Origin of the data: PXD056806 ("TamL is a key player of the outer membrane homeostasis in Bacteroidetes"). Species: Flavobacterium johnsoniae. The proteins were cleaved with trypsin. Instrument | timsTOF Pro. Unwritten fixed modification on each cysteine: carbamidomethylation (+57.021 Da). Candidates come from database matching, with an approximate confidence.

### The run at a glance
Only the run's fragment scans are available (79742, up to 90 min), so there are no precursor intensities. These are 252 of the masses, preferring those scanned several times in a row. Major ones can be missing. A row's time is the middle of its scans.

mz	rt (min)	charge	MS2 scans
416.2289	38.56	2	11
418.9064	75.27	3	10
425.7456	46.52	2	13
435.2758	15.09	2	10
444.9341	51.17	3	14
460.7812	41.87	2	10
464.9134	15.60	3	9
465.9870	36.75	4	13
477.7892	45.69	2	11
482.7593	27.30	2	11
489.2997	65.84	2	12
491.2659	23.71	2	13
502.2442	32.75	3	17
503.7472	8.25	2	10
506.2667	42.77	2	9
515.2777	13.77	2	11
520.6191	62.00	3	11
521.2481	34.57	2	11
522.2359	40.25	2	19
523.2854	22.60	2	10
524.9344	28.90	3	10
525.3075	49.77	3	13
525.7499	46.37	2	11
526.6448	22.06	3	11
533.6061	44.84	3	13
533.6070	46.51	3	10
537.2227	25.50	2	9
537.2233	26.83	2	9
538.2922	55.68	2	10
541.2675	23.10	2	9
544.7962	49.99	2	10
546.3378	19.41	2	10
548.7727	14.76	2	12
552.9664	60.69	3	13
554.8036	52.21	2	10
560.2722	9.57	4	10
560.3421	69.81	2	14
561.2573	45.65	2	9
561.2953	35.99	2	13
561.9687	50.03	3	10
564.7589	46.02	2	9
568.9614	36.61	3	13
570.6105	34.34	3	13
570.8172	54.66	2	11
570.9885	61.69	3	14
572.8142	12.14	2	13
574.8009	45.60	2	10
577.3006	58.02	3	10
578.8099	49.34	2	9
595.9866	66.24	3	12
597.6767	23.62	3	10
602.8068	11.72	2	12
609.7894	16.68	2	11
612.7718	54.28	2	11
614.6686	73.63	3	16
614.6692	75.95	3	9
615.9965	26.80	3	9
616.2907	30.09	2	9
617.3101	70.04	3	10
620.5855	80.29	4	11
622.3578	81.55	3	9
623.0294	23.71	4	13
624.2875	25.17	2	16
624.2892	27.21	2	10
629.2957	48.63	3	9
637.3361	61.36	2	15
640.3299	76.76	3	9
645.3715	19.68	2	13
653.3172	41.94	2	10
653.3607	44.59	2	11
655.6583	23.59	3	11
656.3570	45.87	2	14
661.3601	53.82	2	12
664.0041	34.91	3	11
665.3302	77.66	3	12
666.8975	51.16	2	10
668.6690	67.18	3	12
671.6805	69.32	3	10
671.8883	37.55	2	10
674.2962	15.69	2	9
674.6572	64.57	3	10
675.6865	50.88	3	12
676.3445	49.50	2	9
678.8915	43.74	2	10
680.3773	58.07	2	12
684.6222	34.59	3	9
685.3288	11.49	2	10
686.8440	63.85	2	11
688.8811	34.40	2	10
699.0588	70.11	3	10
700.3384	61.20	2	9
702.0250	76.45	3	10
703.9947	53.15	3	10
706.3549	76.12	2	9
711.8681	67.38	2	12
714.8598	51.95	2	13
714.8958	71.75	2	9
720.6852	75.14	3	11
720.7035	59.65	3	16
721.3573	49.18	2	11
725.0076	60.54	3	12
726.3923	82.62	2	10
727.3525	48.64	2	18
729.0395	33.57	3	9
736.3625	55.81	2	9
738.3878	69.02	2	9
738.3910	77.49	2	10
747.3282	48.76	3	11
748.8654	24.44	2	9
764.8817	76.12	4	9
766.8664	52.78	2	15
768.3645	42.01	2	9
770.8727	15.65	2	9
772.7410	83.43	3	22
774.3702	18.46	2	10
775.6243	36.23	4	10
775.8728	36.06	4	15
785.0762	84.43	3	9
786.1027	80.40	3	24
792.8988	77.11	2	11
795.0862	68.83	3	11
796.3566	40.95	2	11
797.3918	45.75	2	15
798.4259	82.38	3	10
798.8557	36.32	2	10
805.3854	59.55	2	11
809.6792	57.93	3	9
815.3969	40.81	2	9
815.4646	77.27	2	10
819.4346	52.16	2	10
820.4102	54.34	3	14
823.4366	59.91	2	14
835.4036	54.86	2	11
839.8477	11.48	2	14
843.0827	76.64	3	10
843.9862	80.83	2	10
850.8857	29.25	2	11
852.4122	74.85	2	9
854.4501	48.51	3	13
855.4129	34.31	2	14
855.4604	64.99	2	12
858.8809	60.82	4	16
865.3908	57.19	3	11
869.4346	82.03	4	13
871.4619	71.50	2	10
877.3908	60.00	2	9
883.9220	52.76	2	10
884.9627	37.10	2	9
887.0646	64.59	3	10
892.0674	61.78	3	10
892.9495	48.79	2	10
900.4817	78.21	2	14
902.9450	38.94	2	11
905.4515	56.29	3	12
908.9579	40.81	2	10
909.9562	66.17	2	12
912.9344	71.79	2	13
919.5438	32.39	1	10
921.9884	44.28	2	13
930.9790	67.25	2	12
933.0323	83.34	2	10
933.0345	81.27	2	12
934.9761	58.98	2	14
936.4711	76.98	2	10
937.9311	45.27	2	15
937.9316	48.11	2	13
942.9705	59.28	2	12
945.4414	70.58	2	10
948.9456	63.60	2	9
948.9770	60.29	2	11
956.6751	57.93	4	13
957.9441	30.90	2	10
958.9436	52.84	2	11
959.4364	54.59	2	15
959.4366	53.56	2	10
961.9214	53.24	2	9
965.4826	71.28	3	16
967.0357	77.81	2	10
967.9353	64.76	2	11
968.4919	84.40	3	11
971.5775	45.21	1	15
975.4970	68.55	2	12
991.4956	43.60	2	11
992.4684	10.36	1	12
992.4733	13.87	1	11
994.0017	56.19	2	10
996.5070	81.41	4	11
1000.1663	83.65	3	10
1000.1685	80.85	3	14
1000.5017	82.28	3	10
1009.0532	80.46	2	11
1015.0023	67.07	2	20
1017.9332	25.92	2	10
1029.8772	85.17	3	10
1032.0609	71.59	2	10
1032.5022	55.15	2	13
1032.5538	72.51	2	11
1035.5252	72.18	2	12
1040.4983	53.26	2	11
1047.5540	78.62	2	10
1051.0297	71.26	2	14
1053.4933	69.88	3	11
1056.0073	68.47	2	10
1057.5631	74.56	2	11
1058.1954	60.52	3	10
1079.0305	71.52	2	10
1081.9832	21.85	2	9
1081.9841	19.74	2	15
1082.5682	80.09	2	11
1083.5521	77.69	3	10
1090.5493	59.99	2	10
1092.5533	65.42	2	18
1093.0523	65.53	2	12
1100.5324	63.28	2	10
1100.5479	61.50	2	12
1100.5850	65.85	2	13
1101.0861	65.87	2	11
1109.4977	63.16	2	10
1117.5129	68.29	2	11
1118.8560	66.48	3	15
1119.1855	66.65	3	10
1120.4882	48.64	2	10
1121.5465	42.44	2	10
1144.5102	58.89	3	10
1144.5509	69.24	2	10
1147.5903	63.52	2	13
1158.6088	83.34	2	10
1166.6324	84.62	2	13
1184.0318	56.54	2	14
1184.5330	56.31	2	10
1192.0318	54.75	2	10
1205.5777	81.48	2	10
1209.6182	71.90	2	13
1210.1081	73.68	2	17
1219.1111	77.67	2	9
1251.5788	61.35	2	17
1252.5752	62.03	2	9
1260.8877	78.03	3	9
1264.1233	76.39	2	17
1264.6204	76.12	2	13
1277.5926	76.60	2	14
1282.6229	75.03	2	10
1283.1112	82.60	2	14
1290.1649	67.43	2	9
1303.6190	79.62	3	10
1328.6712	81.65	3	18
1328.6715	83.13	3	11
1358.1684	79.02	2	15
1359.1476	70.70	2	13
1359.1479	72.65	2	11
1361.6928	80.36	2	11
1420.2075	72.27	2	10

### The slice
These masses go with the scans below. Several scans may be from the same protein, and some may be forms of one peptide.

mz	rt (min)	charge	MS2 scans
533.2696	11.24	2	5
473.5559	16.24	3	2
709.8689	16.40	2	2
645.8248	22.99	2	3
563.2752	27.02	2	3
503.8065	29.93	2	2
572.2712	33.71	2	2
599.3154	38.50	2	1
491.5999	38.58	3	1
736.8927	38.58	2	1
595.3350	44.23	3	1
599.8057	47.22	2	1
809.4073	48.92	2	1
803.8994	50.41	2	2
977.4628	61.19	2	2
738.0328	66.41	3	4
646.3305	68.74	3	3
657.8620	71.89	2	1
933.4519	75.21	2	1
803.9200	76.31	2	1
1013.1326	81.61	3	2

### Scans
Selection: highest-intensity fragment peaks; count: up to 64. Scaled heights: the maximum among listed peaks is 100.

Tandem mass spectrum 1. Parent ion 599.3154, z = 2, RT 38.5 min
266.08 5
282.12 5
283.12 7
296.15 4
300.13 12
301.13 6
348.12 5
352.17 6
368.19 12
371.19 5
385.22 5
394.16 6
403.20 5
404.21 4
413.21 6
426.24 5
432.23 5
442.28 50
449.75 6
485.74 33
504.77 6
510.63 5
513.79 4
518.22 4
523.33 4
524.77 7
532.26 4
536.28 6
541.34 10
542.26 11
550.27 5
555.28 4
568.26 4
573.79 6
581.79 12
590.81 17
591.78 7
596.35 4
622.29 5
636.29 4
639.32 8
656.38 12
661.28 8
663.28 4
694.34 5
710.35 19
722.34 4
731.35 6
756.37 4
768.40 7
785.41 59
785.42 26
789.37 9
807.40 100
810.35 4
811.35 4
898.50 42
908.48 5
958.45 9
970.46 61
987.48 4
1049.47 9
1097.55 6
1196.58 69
Possible sequences:
  NGQIEDVPIGR	high
Peak assignments: y4 (442.28); y5 (541.34); y6 (656.38); y7 (785.41); y8 (898.50); y8^2 (449.75); y9^2 (513.79); b3 (300.13); b4 (413.21); b5 (542.26); y9-H2O^2 (504.77); b3-H2O (282.12); a4 (385.22); precursor-NH3^2 (590.81)

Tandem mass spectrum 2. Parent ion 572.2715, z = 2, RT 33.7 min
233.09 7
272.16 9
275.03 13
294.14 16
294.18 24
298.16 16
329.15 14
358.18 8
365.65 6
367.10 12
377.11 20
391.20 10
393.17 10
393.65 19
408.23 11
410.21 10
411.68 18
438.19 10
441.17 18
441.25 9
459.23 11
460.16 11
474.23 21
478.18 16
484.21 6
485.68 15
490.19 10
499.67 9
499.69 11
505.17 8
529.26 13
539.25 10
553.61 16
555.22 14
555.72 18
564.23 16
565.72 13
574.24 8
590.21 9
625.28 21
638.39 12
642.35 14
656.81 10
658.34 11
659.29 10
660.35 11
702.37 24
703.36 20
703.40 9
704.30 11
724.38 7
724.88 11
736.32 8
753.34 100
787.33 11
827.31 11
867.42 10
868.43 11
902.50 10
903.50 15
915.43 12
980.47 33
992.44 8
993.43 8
Possible sequences:
  YNIQSEDFK	fairly high
Peak assignments: y2 (294.18); y5 (625.28); y6 (753.34); y8 (980.47); b3 (391.20); y6-NH3 (736.32)

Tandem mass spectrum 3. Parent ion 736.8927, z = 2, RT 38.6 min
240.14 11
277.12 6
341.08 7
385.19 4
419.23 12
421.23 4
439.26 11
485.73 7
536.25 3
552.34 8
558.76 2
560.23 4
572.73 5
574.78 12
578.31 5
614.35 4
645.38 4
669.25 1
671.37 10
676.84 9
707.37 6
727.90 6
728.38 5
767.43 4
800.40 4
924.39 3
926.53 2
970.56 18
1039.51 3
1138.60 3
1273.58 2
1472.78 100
Possible sequences:
  MNEKPDLIITNGK	high
Peak assignments: y4 (419.23); y6 (645.38); y9 (970.56); y11^2 (614.35); y12^2 (671.37); b10^2 (578.31); b10-NH3 (1138.60); precursor-NH3^2 (728.38); precursor (1472.78); internal PDLII (552.34)

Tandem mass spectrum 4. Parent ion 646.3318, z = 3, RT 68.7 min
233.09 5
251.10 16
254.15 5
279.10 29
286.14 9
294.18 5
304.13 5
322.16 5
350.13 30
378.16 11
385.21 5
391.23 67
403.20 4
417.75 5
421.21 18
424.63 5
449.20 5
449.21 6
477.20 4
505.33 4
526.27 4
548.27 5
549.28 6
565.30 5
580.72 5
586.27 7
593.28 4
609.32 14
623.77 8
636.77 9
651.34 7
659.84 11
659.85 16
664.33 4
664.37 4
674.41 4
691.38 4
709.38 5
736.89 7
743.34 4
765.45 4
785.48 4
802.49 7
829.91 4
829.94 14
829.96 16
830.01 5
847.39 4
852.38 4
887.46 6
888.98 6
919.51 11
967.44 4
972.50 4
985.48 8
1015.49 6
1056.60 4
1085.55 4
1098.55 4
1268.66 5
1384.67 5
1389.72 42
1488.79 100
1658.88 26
Possible sequences:
  YDAVVATYHDQGLIPFK	high
Peak assignments: y2 (294.18); y3 (391.23); y6 (674.41); y7 (802.49); y10^2 (609.32); y11^2 (659.84); y12 (1389.72); y13 (1488.79); y15 (1658.88); y15^2 (829.94); y16^2 (887.46); b2 (279.10); b3 (350.13); b4 (449.20); b5 (548.27); y11-NH3^2 (651.34); b11-NH3^2 (623.77); a2 (251.10); a4 (421.21); internal DAV (286.14); internal DAVV (385.21)

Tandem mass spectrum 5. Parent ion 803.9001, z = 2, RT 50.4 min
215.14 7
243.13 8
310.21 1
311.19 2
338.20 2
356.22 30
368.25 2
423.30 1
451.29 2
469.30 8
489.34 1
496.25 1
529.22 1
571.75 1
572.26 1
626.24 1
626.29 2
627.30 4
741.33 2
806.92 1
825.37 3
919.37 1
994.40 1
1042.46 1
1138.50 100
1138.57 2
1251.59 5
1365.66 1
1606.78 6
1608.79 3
Possible sequences:
  EIIIPTDSQNYEGK	fairly high
Peak assignments: y7 (825.37); y10 (1138.50); y11 (1251.59); y11^2 (626.29); b2 (243.13); b3 (356.22); b4 (469.30); b3-H2O (338.20); b4-H2O (451.29); a2 (215.14)

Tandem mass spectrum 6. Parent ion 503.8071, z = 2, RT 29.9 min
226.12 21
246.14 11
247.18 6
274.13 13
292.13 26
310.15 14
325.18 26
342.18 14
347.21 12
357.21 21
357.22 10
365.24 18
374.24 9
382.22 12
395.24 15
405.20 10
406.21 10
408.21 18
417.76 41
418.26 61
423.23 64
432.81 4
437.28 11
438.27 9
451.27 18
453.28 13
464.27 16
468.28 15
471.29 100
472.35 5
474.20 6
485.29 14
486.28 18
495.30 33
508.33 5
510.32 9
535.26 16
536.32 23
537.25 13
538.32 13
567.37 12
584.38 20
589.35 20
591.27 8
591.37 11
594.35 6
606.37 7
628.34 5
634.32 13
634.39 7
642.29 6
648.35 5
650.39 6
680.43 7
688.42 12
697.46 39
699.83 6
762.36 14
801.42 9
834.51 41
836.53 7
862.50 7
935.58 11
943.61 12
Possible sequences:
  ATHLLPQVK	high
Peak assignments: y3 (374.24); y4 (471.29); y5 (584.38); y6 (697.46); y7 (834.51); y7^2 (417.76); y8 (935.58); y8^2 (468.28); b3 (310.15); b4 (423.23); b5 (536.32); y3-NH3 (357.21); y4-H2O (453.28); y6-NH3 (680.43); a4 (395.24); internal PQV (325.18)

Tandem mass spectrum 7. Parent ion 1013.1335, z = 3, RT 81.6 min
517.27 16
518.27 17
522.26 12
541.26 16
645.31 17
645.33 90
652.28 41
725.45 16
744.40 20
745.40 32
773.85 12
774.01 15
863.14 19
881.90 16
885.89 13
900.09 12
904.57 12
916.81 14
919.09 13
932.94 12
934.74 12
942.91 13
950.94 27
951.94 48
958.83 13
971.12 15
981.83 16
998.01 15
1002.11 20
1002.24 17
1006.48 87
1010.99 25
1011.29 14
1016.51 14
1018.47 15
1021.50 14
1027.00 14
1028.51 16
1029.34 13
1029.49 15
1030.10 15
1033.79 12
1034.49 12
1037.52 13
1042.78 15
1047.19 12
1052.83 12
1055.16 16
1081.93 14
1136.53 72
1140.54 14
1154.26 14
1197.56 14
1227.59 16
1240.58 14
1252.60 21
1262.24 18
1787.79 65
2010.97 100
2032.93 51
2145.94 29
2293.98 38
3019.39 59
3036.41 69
Possible sequences:
  FPGHTDYLDQELEGNALMMMVQDNLR	fairly high
Peak assignments: y4 (517.27); y5 (645.33); y6 (744.40); y8 (1006.48); b11^2 (652.28); b16 (1787.79); b17^2 (950.94); b20 (2293.98); y21-H2O^2 (1240.58); b16-NH3^2 (885.89); b19-NH3 (2145.94)

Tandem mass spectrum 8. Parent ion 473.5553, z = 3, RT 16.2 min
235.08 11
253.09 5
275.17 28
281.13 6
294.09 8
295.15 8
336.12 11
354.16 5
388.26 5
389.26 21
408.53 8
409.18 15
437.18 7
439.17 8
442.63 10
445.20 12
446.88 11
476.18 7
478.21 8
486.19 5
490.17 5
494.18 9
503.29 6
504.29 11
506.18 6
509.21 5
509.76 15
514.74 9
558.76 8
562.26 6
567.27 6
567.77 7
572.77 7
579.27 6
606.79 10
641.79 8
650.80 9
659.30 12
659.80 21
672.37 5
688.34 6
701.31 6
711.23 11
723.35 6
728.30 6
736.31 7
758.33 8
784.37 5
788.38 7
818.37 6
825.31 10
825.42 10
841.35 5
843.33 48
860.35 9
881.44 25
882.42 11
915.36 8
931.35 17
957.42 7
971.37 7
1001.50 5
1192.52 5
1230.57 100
Possible sequences:
  TSPDHGTGYDIAGK	high
Peak assignments: y3 (275.17); y4 (388.26); y5 (503.29); y7 (723.35); y9 (881.44); y10^2 (509.76); y11^2 (567.27); y12 (1230.57); y13^2 (659.30); y12-H2O^2 (606.79); y13-NH3^2 (650.80); internal GYD (336.12); internal SPDH (437.18); y11^2 iso1 (567.77)

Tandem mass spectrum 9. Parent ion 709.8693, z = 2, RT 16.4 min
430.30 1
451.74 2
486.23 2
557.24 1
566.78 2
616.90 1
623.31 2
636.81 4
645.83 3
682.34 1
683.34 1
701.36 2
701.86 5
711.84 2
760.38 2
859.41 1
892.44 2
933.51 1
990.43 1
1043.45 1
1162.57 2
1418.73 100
Possible sequences:
  KQNDEKMDAVLK	fairly high
Peak assignments: y4 (430.30); y8 (933.51); y10 (1162.57); y11^2 (645.83); b4 (486.23); b11^2 (636.81); b9-NH3 (1043.45); precursor-NH3^2 (701.36); precursor (1418.73)

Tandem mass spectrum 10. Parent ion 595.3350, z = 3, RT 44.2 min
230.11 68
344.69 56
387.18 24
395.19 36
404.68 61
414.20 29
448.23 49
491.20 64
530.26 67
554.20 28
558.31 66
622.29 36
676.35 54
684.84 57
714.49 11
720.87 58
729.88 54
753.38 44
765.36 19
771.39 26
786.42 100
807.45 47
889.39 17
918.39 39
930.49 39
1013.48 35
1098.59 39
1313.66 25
Possible sequences:
  LVITQNGKEILNQDAK	fairly high
Peak assignments: y6^2 (344.69); y8 (930.49); y10^2 (558.31); y13^2 (729.88); y14^2 (786.42); y10-NH3 (1098.59); y13-H2O^2 (720.87)

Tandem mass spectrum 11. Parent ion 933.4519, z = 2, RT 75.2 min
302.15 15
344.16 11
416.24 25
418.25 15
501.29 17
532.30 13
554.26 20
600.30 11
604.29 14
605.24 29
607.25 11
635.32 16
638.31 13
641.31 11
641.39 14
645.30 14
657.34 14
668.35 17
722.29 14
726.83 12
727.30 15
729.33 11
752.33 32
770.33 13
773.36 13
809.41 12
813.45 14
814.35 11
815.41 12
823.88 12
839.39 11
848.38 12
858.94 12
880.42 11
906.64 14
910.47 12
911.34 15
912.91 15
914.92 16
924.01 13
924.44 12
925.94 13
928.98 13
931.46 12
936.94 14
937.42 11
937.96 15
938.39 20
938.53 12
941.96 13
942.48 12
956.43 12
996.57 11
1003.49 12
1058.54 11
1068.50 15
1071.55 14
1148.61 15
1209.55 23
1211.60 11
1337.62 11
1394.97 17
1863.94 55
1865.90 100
Possible sequences:
  GIMLNQGTIWFDEEGR	high
Peak assignments: y5 (605.24); y6 (752.33); y7 (938.39); y10 (1209.55); y11 (1337.62); y14^2 (848.38); b3 (302.15); b6 (657.34); b8 (815.41); y3-NH3 (344.16); y14-H2O^2 (839.39); b9-H2O (910.47); precursor-H2O^2 (924.44)

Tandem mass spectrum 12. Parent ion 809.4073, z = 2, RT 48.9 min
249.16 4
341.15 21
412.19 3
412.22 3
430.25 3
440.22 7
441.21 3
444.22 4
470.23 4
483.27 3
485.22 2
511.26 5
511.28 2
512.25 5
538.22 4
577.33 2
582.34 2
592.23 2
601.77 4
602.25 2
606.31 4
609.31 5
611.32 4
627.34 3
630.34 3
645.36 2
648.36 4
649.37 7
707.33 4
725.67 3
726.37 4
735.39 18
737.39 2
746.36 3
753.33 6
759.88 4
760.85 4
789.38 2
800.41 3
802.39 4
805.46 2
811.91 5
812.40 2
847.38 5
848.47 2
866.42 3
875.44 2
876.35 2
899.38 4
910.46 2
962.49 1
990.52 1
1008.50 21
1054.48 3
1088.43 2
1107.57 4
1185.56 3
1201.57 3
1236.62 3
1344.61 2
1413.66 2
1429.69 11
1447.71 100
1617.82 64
Possible sequences:
  VAPDQVCISATVETK	high
Peak assignments: y5 (577.33); y6 (648.36); y7 (735.39); y8 (848.47); y9 (1008.50); y10 (1107.57); y13 (1447.71); y14^2 (759.88); b5 (511.26); y6-H2O (630.34); y11-H2O^2 (609.31); y13-H2O (1429.69); b7-NH3 (753.33); b8-NH3 (866.42); precursor-H2O^2 (800.41); precursor (1617.82); internal PDQ (341.15); internal PDQV (440.22)

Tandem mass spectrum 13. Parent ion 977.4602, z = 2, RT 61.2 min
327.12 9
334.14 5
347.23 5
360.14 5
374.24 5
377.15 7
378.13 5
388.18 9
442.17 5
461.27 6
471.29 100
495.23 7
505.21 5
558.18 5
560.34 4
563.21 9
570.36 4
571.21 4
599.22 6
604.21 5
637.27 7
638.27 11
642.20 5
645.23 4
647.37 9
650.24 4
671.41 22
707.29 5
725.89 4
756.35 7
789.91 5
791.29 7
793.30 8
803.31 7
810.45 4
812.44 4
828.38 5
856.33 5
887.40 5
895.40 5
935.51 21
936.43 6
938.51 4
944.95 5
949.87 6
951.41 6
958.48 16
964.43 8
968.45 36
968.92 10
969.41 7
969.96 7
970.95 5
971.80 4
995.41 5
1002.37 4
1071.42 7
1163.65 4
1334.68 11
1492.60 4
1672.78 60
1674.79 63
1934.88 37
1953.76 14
Possible sequences:
  FDDGANGNDITYTVPNIK	fairly high
Peak assignments: y3 (374.24); y4 (471.29); y5 (570.36); y6 (671.41); y8 (935.51); y10 (1163.65); y12 (1334.68); b3 (378.13); b8 (791.29); y16-NH3 (1674.79); y17-NH3^2 (895.40); b10-NH3 (1002.37); precursor-H2O^2 (968.45)

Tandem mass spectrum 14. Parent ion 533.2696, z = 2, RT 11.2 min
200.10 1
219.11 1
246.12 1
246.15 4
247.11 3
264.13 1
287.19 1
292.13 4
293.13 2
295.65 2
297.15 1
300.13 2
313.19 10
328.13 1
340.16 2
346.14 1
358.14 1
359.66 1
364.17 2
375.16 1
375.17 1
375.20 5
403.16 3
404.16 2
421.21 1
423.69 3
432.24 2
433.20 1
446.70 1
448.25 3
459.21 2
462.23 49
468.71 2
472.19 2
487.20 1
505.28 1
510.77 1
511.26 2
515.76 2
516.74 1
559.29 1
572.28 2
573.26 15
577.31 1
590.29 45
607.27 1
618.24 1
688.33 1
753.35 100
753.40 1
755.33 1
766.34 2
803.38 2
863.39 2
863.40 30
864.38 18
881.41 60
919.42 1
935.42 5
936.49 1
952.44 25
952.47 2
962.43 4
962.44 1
Possible sequences:
  LAQYQSEAR	high
Peak assignments: y2 (246.15); y3 (375.20); y4 (462.23); y5 (590.29); y5^2 (295.65); y6 (753.35); y7 (881.41); y8 (952.44); b3 (313.19); y5-H2O (572.28); y5-NH3 (573.26); y7-H2O (863.40); y7-NH3 (864.38); y8-NH3 (935.42); internal QY (292.13)

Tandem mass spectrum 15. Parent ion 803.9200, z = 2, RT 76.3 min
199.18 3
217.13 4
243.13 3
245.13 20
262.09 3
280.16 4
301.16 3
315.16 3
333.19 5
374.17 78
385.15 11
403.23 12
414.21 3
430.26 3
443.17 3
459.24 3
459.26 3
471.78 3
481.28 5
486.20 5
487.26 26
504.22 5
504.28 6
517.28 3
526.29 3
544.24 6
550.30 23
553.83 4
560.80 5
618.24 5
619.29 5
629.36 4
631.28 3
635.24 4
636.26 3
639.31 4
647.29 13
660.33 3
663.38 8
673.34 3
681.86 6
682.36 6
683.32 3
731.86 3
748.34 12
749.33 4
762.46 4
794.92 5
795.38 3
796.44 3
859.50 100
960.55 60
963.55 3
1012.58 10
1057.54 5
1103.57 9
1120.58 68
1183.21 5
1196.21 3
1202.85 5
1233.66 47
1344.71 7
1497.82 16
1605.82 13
Possible sequences:
  MLELCTPVIFANAK	high
Peak assignments: y4 (403.23); y5 (550.30); y6 (663.38); y7 (762.46); y8 (859.50); y8^2 (430.26); y9 (960.55); y10 (1120.58); y10^2 (560.80); y11 (1233.66); y12^2 (681.86); b2 (245.13); b3 (374.17); b4 (487.26); b5 (647.29); b6 (748.34); b9 (1057.54); y3-NH3 (315.16); y9-H2O^2 (471.78); y12-H2O (1344.71); y12-NH3^2 (673.34); a2 (217.13); a4 (459.26); precursor-H2O^2 (794.92); internal CT (262.09); y12^2 iso1 (682.36)

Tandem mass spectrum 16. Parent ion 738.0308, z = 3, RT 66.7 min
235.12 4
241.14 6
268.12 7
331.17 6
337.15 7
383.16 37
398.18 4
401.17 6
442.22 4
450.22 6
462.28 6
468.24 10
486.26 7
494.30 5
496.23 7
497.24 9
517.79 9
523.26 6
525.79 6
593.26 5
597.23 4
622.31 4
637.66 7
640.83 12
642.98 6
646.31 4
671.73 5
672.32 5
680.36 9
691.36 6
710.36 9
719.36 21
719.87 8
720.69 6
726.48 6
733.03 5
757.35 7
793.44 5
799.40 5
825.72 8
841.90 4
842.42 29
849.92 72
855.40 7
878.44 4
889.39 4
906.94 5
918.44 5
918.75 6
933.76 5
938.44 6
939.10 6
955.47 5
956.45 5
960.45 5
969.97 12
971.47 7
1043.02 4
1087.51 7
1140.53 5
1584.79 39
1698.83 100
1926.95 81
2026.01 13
Possible sequences:
  EGVDINFGTNDEKIGEYAIK	high
Peak assignments: y4 (494.30); y6 (680.36); y7 (793.44); y9^2 (525.79); y13^2 (719.36); y14 (1584.79); y15 (1698.83); y15^2 (849.92); y17 (1926.95); y17^3 (642.98); y18 (2026.01); b4 (401.17); y13-H2O^2 (710.36); y17-NH3^2 (955.47); b4-H2O (383.16); b5-H2O (496.23); b7-H2O (757.35)

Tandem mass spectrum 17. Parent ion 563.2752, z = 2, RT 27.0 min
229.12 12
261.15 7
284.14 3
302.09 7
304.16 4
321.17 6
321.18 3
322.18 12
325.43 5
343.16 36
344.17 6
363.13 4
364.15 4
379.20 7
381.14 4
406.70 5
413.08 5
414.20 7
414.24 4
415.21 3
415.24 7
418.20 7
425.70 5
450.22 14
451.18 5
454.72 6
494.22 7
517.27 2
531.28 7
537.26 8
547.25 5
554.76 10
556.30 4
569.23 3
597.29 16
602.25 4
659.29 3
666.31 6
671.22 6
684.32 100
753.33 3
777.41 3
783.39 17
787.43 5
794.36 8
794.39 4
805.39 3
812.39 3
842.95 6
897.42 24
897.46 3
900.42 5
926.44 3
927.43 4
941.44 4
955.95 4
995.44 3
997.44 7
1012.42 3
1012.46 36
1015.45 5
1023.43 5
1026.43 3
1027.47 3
Possible sequences:
  IDNVSFESSK	high
Peak assignments: y3 (321.18); y4 (450.22); y5 (597.29); y6 (684.32); y7 (783.39); y8 (897.42); y9 (1012.46); b2 (229.12); b3 (343.16); y6-H2O (666.31); y9-NH3 (995.44); precursor-NH3^2 (554.76); internal SFES (451.18)

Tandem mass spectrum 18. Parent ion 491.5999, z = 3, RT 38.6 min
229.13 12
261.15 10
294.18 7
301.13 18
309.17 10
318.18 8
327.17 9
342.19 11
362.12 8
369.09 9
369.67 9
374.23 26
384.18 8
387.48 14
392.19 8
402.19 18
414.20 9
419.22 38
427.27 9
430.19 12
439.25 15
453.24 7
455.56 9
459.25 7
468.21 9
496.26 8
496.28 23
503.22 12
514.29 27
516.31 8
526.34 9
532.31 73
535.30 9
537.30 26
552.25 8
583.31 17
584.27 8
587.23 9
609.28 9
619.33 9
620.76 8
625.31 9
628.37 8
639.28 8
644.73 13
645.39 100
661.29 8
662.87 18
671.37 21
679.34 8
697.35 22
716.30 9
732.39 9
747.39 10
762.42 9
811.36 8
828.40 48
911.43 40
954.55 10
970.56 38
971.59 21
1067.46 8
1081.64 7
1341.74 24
Same neutral mass as scan 3, at another charge and at about the same time. The peaks in common include scan 3's y4, y6, y9 and y12^2.
Possible sequences:
  MNEKPDLIITNGK	high
Peak assignments: y3 (318.18); y4 (419.22); y5 (532.31); y6 (645.39); y9 (970.56); y12 (1341.74); y12^2 (671.37); b4 (503.22); b7 (828.40); y5-H2O (514.29); y6-NH3 (628.37); y10-NH3 (1081.64); y12-NH3^2 (662.87); b7-NH3 (811.36); internal PDLI (439.25)

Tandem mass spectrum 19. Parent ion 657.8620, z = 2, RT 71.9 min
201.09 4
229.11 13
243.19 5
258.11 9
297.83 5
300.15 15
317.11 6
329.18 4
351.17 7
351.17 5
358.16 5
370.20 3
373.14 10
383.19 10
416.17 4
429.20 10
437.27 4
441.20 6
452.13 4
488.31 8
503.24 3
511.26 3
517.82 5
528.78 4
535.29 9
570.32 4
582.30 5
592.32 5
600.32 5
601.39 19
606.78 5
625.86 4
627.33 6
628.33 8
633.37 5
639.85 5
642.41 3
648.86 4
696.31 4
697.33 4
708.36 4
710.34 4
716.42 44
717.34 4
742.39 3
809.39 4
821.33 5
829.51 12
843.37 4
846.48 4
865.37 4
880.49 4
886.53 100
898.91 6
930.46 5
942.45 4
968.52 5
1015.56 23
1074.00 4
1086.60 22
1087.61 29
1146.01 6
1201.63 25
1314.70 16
Possible sequences:
  IDAEGLDIEVLK	high
Peak assignments: y4 (488.31); y5 (601.39); y6 (716.42); y7 (829.51); y8 (886.53); y9 (1015.56); y10 (1086.60); y11 (1201.63); b3 (300.15); b4 (429.20); y10-NH3^2 (535.29); y11-H2O^2 (592.32); b7-H2O (696.31); precursor-H2O^2 (648.86); internal AE (201.09); internal AEG (258.11); internal DIE (358.16); internal DAEG (373.14); y10 iso1 (1087.61)

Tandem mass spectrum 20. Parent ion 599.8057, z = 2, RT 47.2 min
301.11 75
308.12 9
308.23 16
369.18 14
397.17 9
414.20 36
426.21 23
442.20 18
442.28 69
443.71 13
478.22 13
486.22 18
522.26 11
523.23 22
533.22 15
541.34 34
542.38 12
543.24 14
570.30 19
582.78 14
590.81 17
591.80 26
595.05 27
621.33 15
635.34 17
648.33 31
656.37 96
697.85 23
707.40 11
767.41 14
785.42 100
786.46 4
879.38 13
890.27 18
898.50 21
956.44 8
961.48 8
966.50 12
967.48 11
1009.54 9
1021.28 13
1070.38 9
Relative to scan 1, the neutral mass is about 0.98 Da heavier. Shared peaks include scan 1's y4, y5, y6, y7 and y8. Moved by the same mass: that scan's b3 to 301.11, b4 to 414.20, b5 to 543.24.
Possible sequences:
  N[Deamidated]GQIEDVPIGR	fairly high
Peak assignments: y4 (442.28); y5 (541.34); y6 (656.37); y7 (785.42); y8 (898.50); b3 (301.11); b4 (414.20); b5 (543.24); b9 (967.48); y7-H2O (767.41); y9-NH3 (1009.54); b4-NH3 (397.17); precursor-H2O^2 (590.81); internal QIED (486.22)

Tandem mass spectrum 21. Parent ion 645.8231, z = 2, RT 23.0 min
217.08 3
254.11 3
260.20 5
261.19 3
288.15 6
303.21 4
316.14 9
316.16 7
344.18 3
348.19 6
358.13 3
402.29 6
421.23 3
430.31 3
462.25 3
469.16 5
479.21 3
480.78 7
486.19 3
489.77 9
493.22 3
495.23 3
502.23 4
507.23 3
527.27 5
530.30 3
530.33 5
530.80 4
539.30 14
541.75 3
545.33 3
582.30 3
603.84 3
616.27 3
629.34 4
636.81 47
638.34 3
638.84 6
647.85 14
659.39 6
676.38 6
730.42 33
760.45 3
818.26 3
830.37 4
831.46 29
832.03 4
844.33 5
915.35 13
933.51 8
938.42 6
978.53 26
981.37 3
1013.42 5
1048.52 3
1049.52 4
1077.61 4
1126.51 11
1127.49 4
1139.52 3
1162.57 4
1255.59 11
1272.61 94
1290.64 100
Against scan 9, the neutral mass is about 128.09 Da lighter. Recurring here: that scan's y4, y8 and y10. Moved by the same mass: scan 9's b4 to 358.13 (b3 here).
Possible sequences:
  QNDEKMDAVLK	high
Peak assignments: y2 (260.20); y4 (430.31); y5 (545.33); y6 (676.38); y8 (933.51); y9 (1048.52); y10 (1162.57); b3 (358.13); b4-H2O (469.16); b7-NH3 (844.33); b8-NH3 (915.35); b9-H2O (1013.42); b9-H2O^2 (507.23); b10-H2O (1126.51); b10-NH3 (1127.49); precursor-H2O^2 (636.81); precursor (1290.64); y9 iso1 (1049.52)

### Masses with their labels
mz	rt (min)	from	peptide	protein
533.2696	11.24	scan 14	LAQYQSEAR	DUF541 domain-containing protein (A0A1M6XYU0)
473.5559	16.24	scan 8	TSPDHGTGYDIAGK	4-hydroxythreonine-4-phosphate dehydrogenase (A5FM92)
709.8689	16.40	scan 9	KQNDEKMDAVLK	DUF541 domain-containing protein (A0A1M6XYU0)
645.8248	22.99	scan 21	QNDEKMDAVLK	DUF541 domain-containing protein (A0A1M6XYU0)
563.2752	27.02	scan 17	IDNVSFESSK	DUF541 domain-containing protein (A0A1M6XYU0)
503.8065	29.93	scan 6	ATHLLPQVK	D-alanyl-lipoteichoic acid acyltransferase DltB, MBOAT superfamily (A0A1M5L0Z0)
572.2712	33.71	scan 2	YNIQSEDFK	4-hydroxythreonine-4-phosphate dehydrogenase (A5FM92)
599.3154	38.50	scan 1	NGQIEDVPIGR	Hypothetical lipoprotein (A5FFP7)
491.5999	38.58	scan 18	MNEKPDLIITNGK	Uncharacterized protein (A5FL81)
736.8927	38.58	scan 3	MNEKPDLIITNGK	Uncharacterized protein (A5FL81)
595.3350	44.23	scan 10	LVITQNGKEILNQDAK	Uncharacterized protein (A5FL81)
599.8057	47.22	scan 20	N[Deamidated]GQIEDVPIGR	Hypothetical lipoprotein (A5FFP7)
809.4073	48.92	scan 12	VAPDQVCISATVETK	DUF541 domain-containing protein (A0A1M6XYU0)
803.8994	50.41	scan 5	EIIIPTDSQNYEGK	Hypothetical lipoprotein (A5FFP7)
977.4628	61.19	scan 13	FDDGANGNDITYTVPNIK	Hypothetical lipoprotein (A5FFP7)
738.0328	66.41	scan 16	EGVDINFGTNDEKIGEYAIK	4-hydroxythreonine-4-phosphate dehydrogenase (A5FM92)
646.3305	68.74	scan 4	YDAVVATYHDQGLIPFK	4-hydroxythreonine-4-phosphate dehydrogenase (A5FM92)
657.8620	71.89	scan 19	IDAEGLDIEVLK	Methyltransferase FkbM family (A5FN58)
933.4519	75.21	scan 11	GIMLNQGTIWFDEEGR	Uncharacterized protein (A5FL81)
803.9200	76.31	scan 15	MLELCTPVIFANAK	4-hydroxythreonine-4-phosphate dehydrogenase (A5FM92)
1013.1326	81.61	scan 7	FPGHTDYLDQELEGNALMMMVQDNLR	4-hydroxythreonine-4-phosphate dehydrogenase (A5FM92)

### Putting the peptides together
- Scans 1, 5, 13 and 20: 3 peptides of Hypothetical lipoprotein (Fjoh_2958, A5FFP7). These scans cover residues 71-84, 222-239 and 378-388 of its 609 residues.
- Scans 2, 4, 7, 8, 15 and 16: 6 peptides of 4-hydroxythreonine-4-phosphate dehydrogenase (Fjoh_0649, A5FM92). These scans cover residues 34-47, 84-103, 128-162, 261-277 and 296-309 of its 349 residues.
- Scans 3, 10, 11 and 18: 3 peptides of Uncharacterized protein (Fjoh_0998, A5FL81). These scans cover residues 100-115, 183-195 and 233-248 of its 252 residues.
- Scans 9, 12, 14, 17 and 21: 5 peptides of DUF541 domain-containing protein (SAMN05444388_11433, A0A1M6XYU0). These scans cover residues 37-51, 60-71 and 134-152 of its 229 residues.